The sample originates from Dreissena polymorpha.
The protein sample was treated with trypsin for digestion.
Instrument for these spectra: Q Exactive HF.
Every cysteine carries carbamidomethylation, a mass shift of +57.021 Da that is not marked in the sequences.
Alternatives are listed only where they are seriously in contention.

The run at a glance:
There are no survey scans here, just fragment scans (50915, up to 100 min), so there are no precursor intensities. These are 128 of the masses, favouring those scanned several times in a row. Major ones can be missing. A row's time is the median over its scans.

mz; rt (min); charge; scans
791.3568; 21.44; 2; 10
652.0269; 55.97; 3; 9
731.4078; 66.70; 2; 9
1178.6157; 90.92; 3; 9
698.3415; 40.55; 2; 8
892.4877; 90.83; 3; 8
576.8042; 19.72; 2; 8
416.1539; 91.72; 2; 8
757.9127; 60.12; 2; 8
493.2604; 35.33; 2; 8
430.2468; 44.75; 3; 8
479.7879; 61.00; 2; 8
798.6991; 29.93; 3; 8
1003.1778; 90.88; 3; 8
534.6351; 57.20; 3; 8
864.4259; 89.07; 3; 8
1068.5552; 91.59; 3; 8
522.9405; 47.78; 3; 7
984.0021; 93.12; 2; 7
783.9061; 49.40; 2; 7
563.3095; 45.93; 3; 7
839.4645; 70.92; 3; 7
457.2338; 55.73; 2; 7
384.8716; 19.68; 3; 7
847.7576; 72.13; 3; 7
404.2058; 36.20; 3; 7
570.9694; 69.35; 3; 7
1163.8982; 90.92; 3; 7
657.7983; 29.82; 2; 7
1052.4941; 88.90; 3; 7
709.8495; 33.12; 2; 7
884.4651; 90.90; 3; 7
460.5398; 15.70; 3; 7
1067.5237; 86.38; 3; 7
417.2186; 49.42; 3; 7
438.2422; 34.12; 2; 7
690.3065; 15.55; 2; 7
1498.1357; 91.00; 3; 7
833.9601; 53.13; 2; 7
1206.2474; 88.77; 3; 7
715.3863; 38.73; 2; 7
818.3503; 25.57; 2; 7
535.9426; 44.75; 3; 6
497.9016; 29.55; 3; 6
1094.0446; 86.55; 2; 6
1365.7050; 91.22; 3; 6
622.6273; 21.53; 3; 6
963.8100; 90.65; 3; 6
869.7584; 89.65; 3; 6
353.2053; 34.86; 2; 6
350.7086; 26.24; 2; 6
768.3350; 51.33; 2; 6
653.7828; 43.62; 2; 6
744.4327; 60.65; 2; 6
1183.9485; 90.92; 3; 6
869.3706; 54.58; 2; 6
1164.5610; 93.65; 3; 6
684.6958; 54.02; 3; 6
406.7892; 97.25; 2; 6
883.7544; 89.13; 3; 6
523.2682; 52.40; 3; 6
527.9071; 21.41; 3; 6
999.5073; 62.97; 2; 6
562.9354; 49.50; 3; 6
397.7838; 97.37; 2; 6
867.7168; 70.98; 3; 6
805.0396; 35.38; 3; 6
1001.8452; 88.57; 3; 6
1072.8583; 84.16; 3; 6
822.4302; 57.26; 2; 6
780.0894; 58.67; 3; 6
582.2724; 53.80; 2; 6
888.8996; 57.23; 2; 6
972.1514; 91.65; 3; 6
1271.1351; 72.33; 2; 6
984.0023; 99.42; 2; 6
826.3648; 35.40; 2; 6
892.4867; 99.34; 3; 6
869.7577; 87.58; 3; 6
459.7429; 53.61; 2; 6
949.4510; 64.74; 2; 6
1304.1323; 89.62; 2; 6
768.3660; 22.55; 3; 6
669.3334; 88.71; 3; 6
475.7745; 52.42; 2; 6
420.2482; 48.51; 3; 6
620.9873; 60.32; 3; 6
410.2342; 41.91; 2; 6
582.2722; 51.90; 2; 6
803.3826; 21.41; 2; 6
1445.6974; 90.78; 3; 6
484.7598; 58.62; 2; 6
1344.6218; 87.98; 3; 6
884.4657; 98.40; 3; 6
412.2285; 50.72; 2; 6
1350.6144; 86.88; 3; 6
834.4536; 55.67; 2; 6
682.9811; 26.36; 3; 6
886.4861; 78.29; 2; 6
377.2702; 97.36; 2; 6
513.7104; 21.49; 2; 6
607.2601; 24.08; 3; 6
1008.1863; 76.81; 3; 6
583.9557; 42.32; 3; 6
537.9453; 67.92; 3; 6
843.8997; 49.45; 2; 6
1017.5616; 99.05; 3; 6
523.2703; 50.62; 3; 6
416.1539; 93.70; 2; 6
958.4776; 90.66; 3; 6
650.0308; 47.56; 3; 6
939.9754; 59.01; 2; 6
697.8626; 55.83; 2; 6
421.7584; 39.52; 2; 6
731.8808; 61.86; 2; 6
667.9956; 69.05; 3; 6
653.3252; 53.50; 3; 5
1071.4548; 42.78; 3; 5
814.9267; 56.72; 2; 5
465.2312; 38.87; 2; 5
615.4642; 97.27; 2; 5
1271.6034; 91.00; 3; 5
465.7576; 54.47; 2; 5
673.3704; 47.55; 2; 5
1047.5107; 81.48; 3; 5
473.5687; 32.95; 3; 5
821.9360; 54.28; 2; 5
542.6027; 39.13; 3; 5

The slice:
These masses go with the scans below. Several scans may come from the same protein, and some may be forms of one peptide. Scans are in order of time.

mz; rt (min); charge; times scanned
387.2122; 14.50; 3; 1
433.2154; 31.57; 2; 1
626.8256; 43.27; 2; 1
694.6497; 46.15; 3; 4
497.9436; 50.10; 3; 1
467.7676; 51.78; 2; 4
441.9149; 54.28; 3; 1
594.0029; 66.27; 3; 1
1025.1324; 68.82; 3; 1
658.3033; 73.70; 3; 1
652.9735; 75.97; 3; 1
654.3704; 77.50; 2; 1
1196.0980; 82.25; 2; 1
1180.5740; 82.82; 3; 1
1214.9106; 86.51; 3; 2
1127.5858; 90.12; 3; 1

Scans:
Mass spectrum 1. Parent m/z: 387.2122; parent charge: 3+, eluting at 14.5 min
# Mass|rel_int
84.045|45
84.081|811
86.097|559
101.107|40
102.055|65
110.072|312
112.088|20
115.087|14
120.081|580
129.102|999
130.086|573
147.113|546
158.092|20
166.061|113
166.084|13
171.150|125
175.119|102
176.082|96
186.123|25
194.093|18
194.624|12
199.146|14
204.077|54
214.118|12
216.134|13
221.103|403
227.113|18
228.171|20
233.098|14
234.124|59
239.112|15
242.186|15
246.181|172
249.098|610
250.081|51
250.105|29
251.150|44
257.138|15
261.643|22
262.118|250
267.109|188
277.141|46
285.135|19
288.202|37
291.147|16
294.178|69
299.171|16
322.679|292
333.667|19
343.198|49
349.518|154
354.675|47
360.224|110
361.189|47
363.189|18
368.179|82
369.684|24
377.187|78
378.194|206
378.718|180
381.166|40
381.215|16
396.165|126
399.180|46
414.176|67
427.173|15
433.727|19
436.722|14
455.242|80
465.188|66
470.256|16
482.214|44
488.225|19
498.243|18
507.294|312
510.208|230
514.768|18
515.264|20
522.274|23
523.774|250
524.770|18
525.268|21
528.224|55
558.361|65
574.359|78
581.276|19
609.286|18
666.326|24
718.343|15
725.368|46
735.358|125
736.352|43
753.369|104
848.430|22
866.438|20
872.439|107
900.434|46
Peptide candidates:
1) IHRVESGSFK, probability 0.99
From: Transgelin (DPMN_103316, A0A9D4H5V8)
Explained peaks: 147.113 (y1), 294.178 (y2), 381.215 (y3), 525.268 (y5), 753.369 (y7), 377.187 (y7 2+), 455.242 (y8 2+), 523.774 (y9 2+), 349.518 (y9 3+), 251.150 (b2), 866.438 (b8), 433.727 (b8 2+), 129.102 (y1-H2O), 130.086 (y1-NH3), 735.358 (y7-H2O), 736.352 (y7-NH3), 514.768 (y9-H2O 2+), 515.264 (y9-NH3 2+), 848.430 (b8-H2O), 522.274 (int HRVE), 84.045 (immonium E-H2O), 84.081 (immonium K-NH3), 86.097 (immonium L/I), 101.107 (immonium K), 102.055 (immonium E), 110.072 (immonium H), 112.088 (immonium R-NH3), 120.081 (immonium F)

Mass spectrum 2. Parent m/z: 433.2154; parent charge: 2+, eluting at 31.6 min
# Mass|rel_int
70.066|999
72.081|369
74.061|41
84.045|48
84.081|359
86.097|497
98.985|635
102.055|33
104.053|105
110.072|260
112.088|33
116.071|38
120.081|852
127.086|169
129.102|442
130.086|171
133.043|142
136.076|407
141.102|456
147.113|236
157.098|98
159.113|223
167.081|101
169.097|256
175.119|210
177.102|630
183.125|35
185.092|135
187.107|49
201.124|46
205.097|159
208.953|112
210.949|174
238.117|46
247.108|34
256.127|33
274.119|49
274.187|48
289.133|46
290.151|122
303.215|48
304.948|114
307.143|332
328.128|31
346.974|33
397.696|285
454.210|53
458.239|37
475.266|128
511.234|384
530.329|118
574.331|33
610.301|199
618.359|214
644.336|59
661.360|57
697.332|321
Peptide candidates:
1) APSVGFCK, probability 0.99
From: Uncharacterized protein (DPMN_141962, A0A9D4JI70)
Explained peaks: 147.113 (y1), 307.143 (y2), 454.210 (y3), 511.234 (y4), 610.301 (y5), 697.332 (y6), 397.696 (y7 2+), 169.097 (b2), 256.127 (b3), 129.102 (y1-H2O), 130.086 (y1-NH3), 289.133 (y2-H2O), 238.117 (b3-H2O), 141.102 (a2), 157.098 (int VG), 159.113 (int SV-CO), 167.081 (int PS-H2O), 177.102 (int GF-CO), 185.092 (int PS), 187.107 (int SV), 205.097 (int GF), 70.066 (immonium P), 72.081 (immonium V), 84.081 (immonium K-NH3), 120.081 (immonium F), 133.043 (immonium C(cam))

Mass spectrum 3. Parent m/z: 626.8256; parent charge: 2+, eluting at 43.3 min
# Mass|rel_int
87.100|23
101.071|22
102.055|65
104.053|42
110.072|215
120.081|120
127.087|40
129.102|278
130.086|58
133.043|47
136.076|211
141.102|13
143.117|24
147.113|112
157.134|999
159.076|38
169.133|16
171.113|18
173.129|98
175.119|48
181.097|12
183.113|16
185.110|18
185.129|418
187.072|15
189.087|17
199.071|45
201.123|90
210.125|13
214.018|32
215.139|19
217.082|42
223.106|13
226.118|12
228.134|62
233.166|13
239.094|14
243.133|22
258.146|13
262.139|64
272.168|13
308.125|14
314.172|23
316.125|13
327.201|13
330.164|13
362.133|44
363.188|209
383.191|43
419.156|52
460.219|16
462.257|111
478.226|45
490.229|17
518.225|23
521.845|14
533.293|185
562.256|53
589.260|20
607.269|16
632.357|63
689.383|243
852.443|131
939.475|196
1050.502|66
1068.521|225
Peptide candidates:
1) AIESYGVAVTDK, probability 0.99
From: Transgelin (DPMN_103316, A0A9D4H5V8)
Explained peaks: 147.113 (y1), 262.139 (y2), 363.188 (y3), 462.257 (y4), 533.293 (y5), 632.357 (y6), 689.383 (y7), 852.443 (y8), 939.475 (y9), 1068.521 (y10), 185.129 (b2), 314.172 (b3), 129.102 (y1-H2O), 130.086 (y1-NH3), 1050.502 (y10-H2O), 383.191 (b4-H2O), 157.134 (a2), 143.117 (int VA-CO), 171.113 (int VA), 173.129 (int VT-CO), 183.113 (int VT-H2O), 189.087 (int ES-CO), 199.071 (int ES-H2O), 201.123 (int VT), 215.139 (int IE-CO), 217.082 (int ES), 228.134 (int GVA), 243.133 (int IE), 308.125 (int SYG), 327.201 (int GVAV), 330.164 (int IES), 102.055 (immonium E), 136.076 (immonium Y)

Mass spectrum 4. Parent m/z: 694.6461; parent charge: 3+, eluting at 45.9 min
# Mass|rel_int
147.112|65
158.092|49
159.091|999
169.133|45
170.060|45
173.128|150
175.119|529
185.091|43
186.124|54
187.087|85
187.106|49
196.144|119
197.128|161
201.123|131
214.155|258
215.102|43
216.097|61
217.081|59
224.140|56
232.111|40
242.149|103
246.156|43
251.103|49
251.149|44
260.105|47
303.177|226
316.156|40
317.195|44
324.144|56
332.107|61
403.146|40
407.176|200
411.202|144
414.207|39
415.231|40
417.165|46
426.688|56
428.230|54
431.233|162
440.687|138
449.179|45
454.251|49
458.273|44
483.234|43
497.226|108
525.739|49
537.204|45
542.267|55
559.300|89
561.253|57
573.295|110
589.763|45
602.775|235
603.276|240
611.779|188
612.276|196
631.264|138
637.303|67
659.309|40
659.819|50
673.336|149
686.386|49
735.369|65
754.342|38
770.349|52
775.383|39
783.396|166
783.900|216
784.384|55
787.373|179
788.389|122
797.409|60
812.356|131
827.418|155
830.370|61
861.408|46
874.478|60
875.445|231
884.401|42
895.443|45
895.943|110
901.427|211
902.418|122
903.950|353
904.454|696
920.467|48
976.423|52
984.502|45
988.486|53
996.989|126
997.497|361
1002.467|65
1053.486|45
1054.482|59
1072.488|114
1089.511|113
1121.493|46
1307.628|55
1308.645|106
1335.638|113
Peptide candidates:
1) QLWASEDYSTNNNQQGAR, probability 0.99
From: galactosylceramidase (DPMN_165280, A0A9D4IUG5)
Explained peaks: 175.119 (y1), 246.156 (y2), 303.177 (y3), 431.233 (y4), 559.300 (y5), 673.336 (y6), 787.373 (y7), 901.427 (y8), 1002.467 (y9), 1089.511 (y10), 242.149 (b2), 428.230 (b3), 830.370 (b7), 158.092 (y1-NH3), 414.207 (y4-NH3), 542.267 (y5-NH3), 770.349 (y7-NH3), 884.401 (y8-NH3), 1072.488 (y10-NH3), 224.140 (b2-H2O), 411.202 (b3-NH3), 812.356 (b7-H2O), 976.423 (b8-NH3), 214.155 (a2), 332.107 (int SED), 403.146 (int ASED), 159.091 (immonium W)

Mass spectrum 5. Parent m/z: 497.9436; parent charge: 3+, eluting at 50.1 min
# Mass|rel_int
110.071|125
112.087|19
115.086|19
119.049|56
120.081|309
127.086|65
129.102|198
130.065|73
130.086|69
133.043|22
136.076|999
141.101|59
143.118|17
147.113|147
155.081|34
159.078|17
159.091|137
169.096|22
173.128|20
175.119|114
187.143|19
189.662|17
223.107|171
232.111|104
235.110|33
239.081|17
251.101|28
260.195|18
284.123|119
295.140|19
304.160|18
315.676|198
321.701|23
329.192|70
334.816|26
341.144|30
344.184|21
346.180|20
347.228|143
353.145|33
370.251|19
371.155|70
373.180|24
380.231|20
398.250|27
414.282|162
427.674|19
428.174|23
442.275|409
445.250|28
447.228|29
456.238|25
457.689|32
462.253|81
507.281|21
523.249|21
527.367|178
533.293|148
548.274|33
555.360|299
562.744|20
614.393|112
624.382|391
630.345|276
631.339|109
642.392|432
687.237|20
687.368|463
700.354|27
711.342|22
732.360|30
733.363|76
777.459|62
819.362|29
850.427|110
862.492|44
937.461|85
Peptide candidates:
1) RATLLSYGPADSLK, probability 0.99
From: a variant or close relative of galactosylceramidase (DPMN_165280, A0A9D4IUG5)
Explained peaks: 147.113 (y1), 260.195 (y2), 347.228 (y3), 462.253 (y4), 533.293 (y5), 630.345 (y6), 315.676 (y6 2+), 687.368 (y7), 344.184 (y7 2+), 850.427 (y8), 937.461 (y9), 329.192 (b3), 442.275 (b4), 555.360 (b5), 642.392 (b6), 321.701 (b6 2+), 129.102 (y1-H2O), 130.086 (y1-NH3), 624.382 (b6-H2O), 507.281 (b10-NH3 2+), 414.282 (a4), 527.367 (a5), 614.393 (a6), 127.086 (int GP-CO), 141.101 (int PA-CO), 155.081 (int GP), 169.096 (int PA), 223.107 (int SY-CO), 251.101 (int SY), 284.123 (int PAD), 341.144 (int GPAD), 371.155 (int PADS), 112.087 (immonium R-NH3), 136.076 (immonium Y)

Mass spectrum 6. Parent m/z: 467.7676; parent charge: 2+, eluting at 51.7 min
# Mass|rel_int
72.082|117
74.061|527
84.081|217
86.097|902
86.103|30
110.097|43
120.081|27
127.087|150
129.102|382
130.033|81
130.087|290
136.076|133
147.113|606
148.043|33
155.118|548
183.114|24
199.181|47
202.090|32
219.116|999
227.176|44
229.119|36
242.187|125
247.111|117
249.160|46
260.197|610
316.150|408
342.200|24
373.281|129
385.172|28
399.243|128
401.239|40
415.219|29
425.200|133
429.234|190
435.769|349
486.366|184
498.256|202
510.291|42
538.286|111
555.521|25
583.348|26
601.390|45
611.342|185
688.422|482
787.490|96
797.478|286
Peptide candidates: not identified

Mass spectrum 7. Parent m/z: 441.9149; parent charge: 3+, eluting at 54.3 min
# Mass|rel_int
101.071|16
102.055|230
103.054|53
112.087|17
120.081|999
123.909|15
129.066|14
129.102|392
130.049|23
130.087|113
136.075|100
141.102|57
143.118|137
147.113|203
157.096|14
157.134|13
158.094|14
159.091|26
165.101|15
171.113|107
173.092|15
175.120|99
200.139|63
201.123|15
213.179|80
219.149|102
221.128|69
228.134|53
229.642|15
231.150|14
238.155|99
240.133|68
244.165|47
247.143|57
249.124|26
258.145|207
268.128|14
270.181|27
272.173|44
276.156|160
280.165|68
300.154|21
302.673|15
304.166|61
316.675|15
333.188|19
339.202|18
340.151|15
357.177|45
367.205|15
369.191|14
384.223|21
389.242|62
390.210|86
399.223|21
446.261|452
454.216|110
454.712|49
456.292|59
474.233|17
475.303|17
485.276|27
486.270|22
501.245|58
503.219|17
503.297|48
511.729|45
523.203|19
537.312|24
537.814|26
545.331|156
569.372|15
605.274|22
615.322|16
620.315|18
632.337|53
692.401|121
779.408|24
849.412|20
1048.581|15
Peptide candidates:
1) FKNIEFVGLEK, probability 0.75
2) other, probability 0.25
Explained peaks: 147.113 (y1), 276.156 (y2), 389.242 (y3), 446.261 (y4), 545.331 (y5), 692.401 (y6), 390.210 (b3), 503.297 (b4), 632.337 (b5), 316.675 (b5 2+), 779.408 (b6), 1048.581 (b9), 129.102 (y1-H2O), 130.087 (y1-NH3), 258.145 (y2-H2O), 486.270 (b4-NH3), 615.322 (b5-NH3), 475.303 (a4), 143.118 (int GL-CO), 157.096 (int VG), 171.113 (int GL), 200.139 (int NI-CO), 219.149 (int FV-CO), 228.134 (int NI), 247.143 (int FV), 270.181 (int VGL), 300.154 (int GLE), 304.166 (int FVG), 357.177 (int NIE), 399.223 (int VGLE), 102.055 (immonium E), 120.081 (immonium F)

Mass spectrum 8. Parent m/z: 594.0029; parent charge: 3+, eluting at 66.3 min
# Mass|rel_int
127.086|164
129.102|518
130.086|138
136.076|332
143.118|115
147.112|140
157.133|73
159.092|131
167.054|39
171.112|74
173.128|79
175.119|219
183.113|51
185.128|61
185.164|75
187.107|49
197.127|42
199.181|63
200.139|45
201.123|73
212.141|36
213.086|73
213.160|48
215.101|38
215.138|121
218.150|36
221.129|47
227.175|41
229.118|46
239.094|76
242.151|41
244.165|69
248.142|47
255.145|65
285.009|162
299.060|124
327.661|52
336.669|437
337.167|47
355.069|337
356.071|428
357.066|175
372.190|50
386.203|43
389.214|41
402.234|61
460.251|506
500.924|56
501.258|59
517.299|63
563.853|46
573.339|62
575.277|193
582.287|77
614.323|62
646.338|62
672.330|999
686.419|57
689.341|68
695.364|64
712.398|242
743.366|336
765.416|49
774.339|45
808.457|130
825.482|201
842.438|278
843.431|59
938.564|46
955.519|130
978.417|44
Peptide candidates:
1) VAAEK(carb)GIILVAPDTSPR, probability 0.85
2) other, probability 0.15
From: S-formylglutathione hydrolase (DPMN_143380, A0A9D4JJM2)
Explained peaks: 175.119 (y1), 460.251 (y4), 575.277 (y5), 672.330 (y6), 336.669 (y6 2+), 743.366 (y7), 372.190 (y7 2+), 842.438 (y8), 955.519 (y9), 171.112 (b2), 242.151 (b3), 712.398 (b7), 825.482 (b8), 938.564 (b9), 255.145 (y2-NH3), 327.661 (y6-H2O 2+), 582.287 (b6-NH3), 695.364 (b7-NH3), 808.457 (b8-NH3), 143.118 (a2), 185.164 (int LV-CO), 199.181 (int II-CO), 213.086 (int PD), 213.160 (int LV), 227.175 (int II)

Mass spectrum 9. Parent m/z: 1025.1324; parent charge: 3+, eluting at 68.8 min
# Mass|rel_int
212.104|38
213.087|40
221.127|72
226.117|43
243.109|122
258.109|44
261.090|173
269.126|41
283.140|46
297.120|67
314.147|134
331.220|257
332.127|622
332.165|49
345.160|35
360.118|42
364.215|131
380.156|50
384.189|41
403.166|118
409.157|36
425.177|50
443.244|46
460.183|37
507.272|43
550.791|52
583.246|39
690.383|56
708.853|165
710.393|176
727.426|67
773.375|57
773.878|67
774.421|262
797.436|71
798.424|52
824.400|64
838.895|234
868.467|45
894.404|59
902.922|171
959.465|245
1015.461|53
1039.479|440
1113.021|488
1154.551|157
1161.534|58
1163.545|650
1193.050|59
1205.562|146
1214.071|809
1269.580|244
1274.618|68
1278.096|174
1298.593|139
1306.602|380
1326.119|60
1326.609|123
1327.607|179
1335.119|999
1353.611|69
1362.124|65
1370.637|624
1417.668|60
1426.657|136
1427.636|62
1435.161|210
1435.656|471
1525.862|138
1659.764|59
Peptide candidates: no peptide assigned

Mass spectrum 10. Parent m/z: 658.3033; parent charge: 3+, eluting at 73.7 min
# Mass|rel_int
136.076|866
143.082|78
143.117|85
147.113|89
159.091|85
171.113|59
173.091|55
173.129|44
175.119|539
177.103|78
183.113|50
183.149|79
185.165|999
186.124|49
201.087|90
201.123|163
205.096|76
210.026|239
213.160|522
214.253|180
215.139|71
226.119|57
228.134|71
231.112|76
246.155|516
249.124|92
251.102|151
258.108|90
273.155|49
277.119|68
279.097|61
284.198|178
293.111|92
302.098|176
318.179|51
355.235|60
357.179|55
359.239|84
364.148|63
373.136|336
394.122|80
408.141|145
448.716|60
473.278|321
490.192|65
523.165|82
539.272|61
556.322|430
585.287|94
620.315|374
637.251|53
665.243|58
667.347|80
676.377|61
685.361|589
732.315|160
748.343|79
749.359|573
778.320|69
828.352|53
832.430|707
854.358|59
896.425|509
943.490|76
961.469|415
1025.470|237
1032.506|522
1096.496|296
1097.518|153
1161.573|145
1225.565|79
Peptide candidates:
1) IVAADDYEAEFEM(ox)NLAR, probability 0.99
From: galactosylceramidase (DPMN_165280, A0A9D4IUG5)
Explained peaks: 175.119 (y1), 246.155 (y2), 359.239 (y3), 473.278 (y4), 620.315 (y5), 749.359 (y6), 896.425 (y7), 448.716 (y7 2+), 1025.470 (y8), 1096.496 (y9), 1225.565 (y10), 213.160 (b2), 284.198 (b3), 355.235 (b4), 585.287 (b6), 748.343 (b7), 556.322 (y5-CH4SO), 685.361 (y6-CH4SO), 832.430 (y7-CH4SO), 961.469 (y8-CH4SO), 1032.506 (y9-CH4SO), 185.165 (a2), 143.082 (int AA), 143.117 (int VA-CO), 171.113 (int VA), 173.091 (int EA-CO), 201.087 (int EA), 228.134 (int NL), 249.124 (int EF-CO), 251.102 (int DY-CO), 258.108 (int AAD), 277.119 (int EF), 279.097 (int DY), 293.111 (int YE), 302.098 (int ADD), 364.148 (int YEA), 373.136 (int AADD), 394.122 (int DDY), 408.141 (int DYE), 523.165 (int DDYE), 136.076 (immonium Y)

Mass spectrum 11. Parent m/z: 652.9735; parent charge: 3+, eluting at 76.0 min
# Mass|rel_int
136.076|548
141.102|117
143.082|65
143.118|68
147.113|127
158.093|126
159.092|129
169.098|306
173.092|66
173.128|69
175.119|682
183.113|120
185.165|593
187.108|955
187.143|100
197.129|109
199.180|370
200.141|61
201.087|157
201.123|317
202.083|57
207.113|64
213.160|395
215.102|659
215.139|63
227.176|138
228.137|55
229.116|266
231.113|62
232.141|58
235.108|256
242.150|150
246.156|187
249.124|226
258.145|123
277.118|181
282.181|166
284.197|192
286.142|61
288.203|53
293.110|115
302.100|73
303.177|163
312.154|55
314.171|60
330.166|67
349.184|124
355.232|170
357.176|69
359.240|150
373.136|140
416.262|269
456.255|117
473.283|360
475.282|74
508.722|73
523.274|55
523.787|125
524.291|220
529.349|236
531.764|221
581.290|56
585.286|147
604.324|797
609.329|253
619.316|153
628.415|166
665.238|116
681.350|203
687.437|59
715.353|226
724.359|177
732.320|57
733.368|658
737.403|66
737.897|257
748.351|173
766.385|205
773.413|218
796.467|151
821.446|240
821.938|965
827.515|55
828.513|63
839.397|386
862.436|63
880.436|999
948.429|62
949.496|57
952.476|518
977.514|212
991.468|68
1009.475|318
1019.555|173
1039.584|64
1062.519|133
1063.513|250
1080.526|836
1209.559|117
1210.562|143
Compared with scan 10, this peptide measures about 15.99 Da lighter. The peaks in common include that scan's b3, b4, b6, b7, y1, y2, y3 and y4. Moved by the same mass: scan 10's y5 to 604.324, y6 to 733.368, y7 to 880.436, y8 to 1009.475, y10 to 1209.559.
Peptide candidates:
1) IVAADDYEAEFEMNLAR, probability 0.99
From: galactosylceramidase (DPMN_165280, A0A9D4IUG5)
Explained peaks: 175.119 (y1), 246.156 (y2), 359.240 (y3), 473.283 (y4), 604.324 (y5), 733.368 (y6), 880.436 (y7), 1009.475 (y8), 1209.559 (y10), 213.160 (b2), 284.197 (b3), 355.232 (b4), 585.286 (b6), 748.351 (b7), 948.429 (b9), 158.093 (y1-NH3), 456.255 (y4-NH3), 715.353 (y6-H2O), 991.468 (y8-H2O), 185.165 (a2), 242.150 (int VAA), 302.100 (int ADD), 357.176 (int VAAD), 373.136 (int AADD), 136.076 (immonium Y), 1210.562 (y10 M+1)
Likely co-fragmented peptide: IIQLDDFISSR [z=2] - 227.176 (b2), 349.184 (y3), 724.359 (y6), 952.476 (y8), 1080.526 (y9)

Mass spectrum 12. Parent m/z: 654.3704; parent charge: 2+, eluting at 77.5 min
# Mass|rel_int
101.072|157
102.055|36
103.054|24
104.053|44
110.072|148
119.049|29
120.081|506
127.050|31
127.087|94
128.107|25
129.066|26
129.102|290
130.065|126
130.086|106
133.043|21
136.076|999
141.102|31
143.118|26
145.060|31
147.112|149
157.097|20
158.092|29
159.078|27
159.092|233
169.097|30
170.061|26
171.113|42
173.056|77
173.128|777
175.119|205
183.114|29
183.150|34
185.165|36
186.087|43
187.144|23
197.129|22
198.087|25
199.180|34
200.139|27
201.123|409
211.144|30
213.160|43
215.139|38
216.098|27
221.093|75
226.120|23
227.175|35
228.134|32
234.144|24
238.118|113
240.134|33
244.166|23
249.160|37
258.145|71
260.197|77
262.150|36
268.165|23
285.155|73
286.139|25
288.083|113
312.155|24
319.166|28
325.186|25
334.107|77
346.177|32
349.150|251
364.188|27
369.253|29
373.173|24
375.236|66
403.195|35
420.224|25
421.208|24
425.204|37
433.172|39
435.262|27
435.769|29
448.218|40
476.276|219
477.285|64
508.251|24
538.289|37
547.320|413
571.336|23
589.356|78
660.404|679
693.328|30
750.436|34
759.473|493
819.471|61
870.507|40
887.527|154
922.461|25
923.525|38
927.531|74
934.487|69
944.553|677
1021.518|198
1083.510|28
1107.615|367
Peptide candidates:
1) SLYGQVIATLSR, probability 0.99
From: Uncharacterized protein (DPMN_130621, A0A9D4H375)
Explained peaks: 175.119 (y1), 262.150 (y2), 375.236 (y3), 547.320 (y5), 660.404 (y6), 759.473 (y7), 887.527 (y8), 944.553 (y9), 1107.615 (y10), 201.123 (b2), 364.188 (b3), 421.208 (b4), 158.092 (y1-NH3), 870.507 (y8-NH3), 435.262 (y8-H2O 2+), 927.531 (y9-NH3), 183.114 (b2-H2O), 346.177 (b3-H2O), 403.195 (b4-H2O), 173.128 (a2), 185.165 (int VI-CO), 186.087 (int GQ), 187.144 (int TL-CO), 197.129 (int TL-H2O), 200.139 (int QV-CO), 213.160 (int VI), 215.139 (int TL), 221.093 (int YG), 228.134 (int QV), 285.155 (int GQV), 349.150 (int YGQ), 448.218 (int YGQV), 101.072 (immonium Q), 136.076 (immonium Y)

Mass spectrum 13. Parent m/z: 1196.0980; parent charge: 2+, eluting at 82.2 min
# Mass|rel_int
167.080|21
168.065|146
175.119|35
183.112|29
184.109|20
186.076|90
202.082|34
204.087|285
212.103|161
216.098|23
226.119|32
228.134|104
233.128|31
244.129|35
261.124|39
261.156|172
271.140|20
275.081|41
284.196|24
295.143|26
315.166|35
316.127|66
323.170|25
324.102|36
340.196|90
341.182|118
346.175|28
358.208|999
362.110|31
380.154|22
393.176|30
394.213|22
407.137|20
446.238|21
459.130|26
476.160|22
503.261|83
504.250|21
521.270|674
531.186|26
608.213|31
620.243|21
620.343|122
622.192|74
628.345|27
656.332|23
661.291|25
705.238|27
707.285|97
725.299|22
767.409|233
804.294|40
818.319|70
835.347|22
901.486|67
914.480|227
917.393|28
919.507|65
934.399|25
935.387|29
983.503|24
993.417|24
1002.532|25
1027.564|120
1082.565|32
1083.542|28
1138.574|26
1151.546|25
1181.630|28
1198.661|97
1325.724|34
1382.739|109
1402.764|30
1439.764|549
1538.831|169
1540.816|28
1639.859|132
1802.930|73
Peptide candidates:
1) INSGGCYTVGGQGLLFFVYPNK, probability 0.99
From: galactosylceramidase (DPMN_165280, A0A9D4IUG5)
Explained peaks: 261.156 (y2), 358.208 (y3), 521.270 (y4), 620.343 (y5), 767.409 (y6), 914.480 (y7), 1027.564 (y8), 1325.724 (y11), 1382.739 (y12), 1439.764 (y13), 1538.831 (y14), 1802.930 (y16), 228.134 (b2), 315.166 (b3), 244.129 (y2-NH3), 340.196 (y3-H2O), 341.182 (y3-NH3), 503.261 (y4-H2O), 504.250 (y4-NH3), 835.347 (b8-H2O), 934.399 (b9-H2O), 935.387 (b9-NH3), 184.109 (int PN-CO), 202.082 (int NS), 212.103 (int PN), 233.128 (int YP-CO), 261.124 (int YP), 275.081 (int GGC), 284.196 (int GLL), 295.143 (int FF), 316.127 (int NSGG), 324.102 (int CY), 362.110 (int SGGC), 394.213 (int FFV)

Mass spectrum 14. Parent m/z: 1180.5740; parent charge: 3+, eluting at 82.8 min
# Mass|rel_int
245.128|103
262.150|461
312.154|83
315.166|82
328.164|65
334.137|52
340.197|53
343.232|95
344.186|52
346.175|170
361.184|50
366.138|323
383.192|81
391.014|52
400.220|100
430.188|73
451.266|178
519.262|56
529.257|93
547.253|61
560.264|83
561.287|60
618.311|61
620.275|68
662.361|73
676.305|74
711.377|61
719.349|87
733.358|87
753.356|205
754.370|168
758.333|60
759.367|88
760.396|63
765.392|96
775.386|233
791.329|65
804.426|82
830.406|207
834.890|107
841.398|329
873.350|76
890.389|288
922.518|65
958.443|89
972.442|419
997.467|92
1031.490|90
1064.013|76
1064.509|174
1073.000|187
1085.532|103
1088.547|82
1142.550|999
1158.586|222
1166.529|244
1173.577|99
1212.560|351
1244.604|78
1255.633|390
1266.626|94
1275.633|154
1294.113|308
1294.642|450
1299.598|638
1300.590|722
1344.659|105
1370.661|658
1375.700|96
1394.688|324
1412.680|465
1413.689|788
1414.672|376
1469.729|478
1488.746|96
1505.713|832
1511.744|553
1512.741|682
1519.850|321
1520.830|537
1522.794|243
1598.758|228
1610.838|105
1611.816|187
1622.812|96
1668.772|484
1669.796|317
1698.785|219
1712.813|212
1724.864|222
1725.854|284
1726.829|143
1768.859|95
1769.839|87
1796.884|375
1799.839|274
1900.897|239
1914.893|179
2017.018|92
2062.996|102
Peptide candidates:
1) INSGGCYTVGGQ(deam)GLLFFVYPNKGNFEVWGDSR, probability 0.65
2) INSGGCYTVGGQGLLFFVYPNKGNFEVWGDSR selected as M+1, probability 0.20
From: galactosylceramidase (DPMN_165280, A0A9D4IUG5)
Explained peaks (best match): 262.150 (y2), 620.275 (y5), 719.349 (y6), 1166.529 (y10), 1505.713 (y13), 753.356 (y13 2+), 1668.772 (y14), 834.890 (y14 2+), 1914.893 (y16), 1031.490 (y17 2+), 1394.688 (y25 2+), 315.166 (b3), 245.128 (y2-NH3)

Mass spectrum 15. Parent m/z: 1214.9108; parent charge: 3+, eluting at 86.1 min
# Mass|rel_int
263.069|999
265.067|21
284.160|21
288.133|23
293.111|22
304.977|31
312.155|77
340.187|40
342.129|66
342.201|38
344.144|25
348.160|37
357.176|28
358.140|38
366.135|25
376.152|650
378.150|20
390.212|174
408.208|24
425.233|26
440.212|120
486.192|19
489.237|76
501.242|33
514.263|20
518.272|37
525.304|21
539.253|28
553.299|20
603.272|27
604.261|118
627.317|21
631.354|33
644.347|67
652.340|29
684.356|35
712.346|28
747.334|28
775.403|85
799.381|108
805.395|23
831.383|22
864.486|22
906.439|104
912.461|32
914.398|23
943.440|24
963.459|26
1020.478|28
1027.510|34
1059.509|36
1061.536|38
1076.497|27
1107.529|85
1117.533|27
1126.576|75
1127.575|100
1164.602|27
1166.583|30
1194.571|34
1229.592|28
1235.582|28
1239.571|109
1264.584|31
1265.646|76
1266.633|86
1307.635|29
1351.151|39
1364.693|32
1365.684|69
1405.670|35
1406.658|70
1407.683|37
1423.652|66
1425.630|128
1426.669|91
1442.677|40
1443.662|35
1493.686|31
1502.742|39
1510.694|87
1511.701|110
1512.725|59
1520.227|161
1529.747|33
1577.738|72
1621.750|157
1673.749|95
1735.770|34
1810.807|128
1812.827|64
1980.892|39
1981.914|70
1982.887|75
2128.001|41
Peptide candidates:
1) DM(ox)LLDPELSSAVDIFGIHYSSTQSNMGSLQWGK, probability 0.99
From: galactosylceramidase (DPMN_165280, A0A9D4IUG5)
Explained peaks: 390.212 (y3), 518.272 (y4), 631.354 (y5), 775.403 (y7), 906.439 (y8), 1020.478 (y9), 1107.529 (y10), 1235.582 (y11), 1423.652 (y13), 1510.694 (y14), 1673.749 (y15), 1810.807 (y16), 1980.892 (y18), 2128.001 (y19), 1520.227 (y28 2+), 1577.738 (y29 2+), 263.069 (b2), 376.152 (b3), 489.237 (b4), 604.261 (b5), 943.440 (b8), 501.242 (y4-NH3), 1405.670 (y13-H2O), 1493.686 (y14-NH3), 747.334 (y14-NH3 2+), 1511.701 (y28-NH3 2+), 312.155 (b3-CH4SO), 358.140 (b3-H2O), 1425.630 (b26-H2O 2+), 348.160 (a3), 340.187 (int PEL), 342.129 (int DPE), 342.201 (int LLD)

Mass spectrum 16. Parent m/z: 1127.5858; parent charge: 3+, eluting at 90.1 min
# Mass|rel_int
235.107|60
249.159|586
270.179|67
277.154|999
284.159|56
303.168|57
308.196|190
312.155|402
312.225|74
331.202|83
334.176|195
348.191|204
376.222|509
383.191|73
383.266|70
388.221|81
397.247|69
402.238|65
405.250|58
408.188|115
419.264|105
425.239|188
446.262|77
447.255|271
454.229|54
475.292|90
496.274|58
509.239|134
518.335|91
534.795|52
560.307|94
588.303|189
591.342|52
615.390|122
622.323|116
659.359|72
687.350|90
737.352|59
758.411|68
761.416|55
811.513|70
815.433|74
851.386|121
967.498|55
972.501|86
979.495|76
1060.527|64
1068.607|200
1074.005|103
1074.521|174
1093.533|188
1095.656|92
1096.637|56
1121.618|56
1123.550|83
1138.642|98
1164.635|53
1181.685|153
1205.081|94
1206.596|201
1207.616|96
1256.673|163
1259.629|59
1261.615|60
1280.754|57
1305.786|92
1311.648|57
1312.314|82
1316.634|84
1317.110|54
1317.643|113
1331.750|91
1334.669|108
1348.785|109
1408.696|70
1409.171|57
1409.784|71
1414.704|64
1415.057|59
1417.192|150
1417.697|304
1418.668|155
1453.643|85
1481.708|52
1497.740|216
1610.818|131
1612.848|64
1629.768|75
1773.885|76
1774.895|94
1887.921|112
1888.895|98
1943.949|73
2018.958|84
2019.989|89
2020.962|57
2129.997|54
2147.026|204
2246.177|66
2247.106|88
Peptide candidates:
1) YLVVAPDVLYVGAMNYLYQLNKNDLTCTK selected as M+2, probability 0.90
From: Sema domain-containing protein (DPMN_115823, A0A9D4QSU3)
Explained peaks: 408.188 (y3), 509.239 (y4), 622.323 (y5), 737.352 (y6), 851.386 (y7), 979.495 (y8), 1093.533 (y9), 1206.596 (y10), 1334.669 (y11), 1497.740 (y12), 1610.818 (y13), 1773.885 (y14), 1887.921 (y15), 2018.958 (y16), 2147.026 (y18), 1074.005 (y18 2+), 1123.550 (y19 2+), 1205.081 (y20 2+), 1261.615 (y21 2+), 1417.192 (y24 2+), 277.154 (b2), 376.222 (b3), 475.292 (b4), 758.411 (b7), 1317.643 (y11-NH3), 2129.997 (y18-NH3), 1408.696 (y24-NH3 2+), 249.159 (a2), 270.179 (int VVA), 312.155 (int PDV), 383.191 (int VAPD), 383.266 (int LVVA), 425.239 (int PDVL), 588.303 (int PDVLY), 1417.697 (y24 2+ M+1), 1774.895 (y14 M+1)

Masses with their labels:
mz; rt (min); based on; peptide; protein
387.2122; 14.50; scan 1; IHRVESGSFK; Transgelin (A0A9D4H5V8)
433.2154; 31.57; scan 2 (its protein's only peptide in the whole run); APSVGFCK; Uncharacterized protein (A0A9D4JI70) (rests on one peptide)
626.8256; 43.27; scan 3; AIESYGVAVTDK; Transgelin (A0A9D4H5V8)
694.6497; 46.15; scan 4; QLWASEDYSTNNNQQGAR; galactosylceramidase (A0A9D4IUG5)
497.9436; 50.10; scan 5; RATLLSYGPADSLK; a variant or close relative of galactosylceramidase (A0A9D4IUG5)
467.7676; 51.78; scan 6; unknown; -
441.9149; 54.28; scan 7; FKNIEFVGLEK (uncertain); -
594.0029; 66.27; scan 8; VAAEK(carb)GIILVAPDTSPR; S-formylglutathione hydrolase (A0A9D4JJM2)
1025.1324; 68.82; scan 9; unknown; -
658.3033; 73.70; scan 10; IVAADDYEAEFEM(ox)NLAR; galactosylceramidase (A0A9D4IUG5)
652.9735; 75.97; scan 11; IVAADDYEAEFEMNLAR; galactosylceramidase (A0A9D4IUG5)
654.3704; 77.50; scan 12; SLYGQVIATLSR; Uncharacterized protein (A0A9D4H375)
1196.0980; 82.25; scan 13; INSGGCYTVGGQGLLFFVYPNK; galactosylceramidase (A0A9D4IUG5)
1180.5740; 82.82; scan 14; INSGGCYTVGGQ(deam)GLLFFVYPNKGNFEVWGDSR (uncertain); galactosylceramidase (A0A9D4IUG5)
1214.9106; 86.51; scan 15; DM(ox)LLDPELSSAVDIFGIHYSSTQSNMGSLQWGK; galactosylceramidase (A0A9D4IUG5)
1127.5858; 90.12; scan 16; YLVVAPDVLYVGAMNYLYQLNKNDLTCTK selected as M+2; Sema domain-containing protein (A0A9D4QSU3)

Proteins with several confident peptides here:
- Scans 1 and 3: 2 peptides of Transgelin (DPMN_103316, A0A9D4H5V8). These scans cover residues 82-91 and 105-116 of its 202 residues.
- Scans 4, 5, 10, 11, 13, 14 and 15: 6 peptides of galactosylceramidase (DPMN_165280, A0A9D4IUG5) or of its close relatives.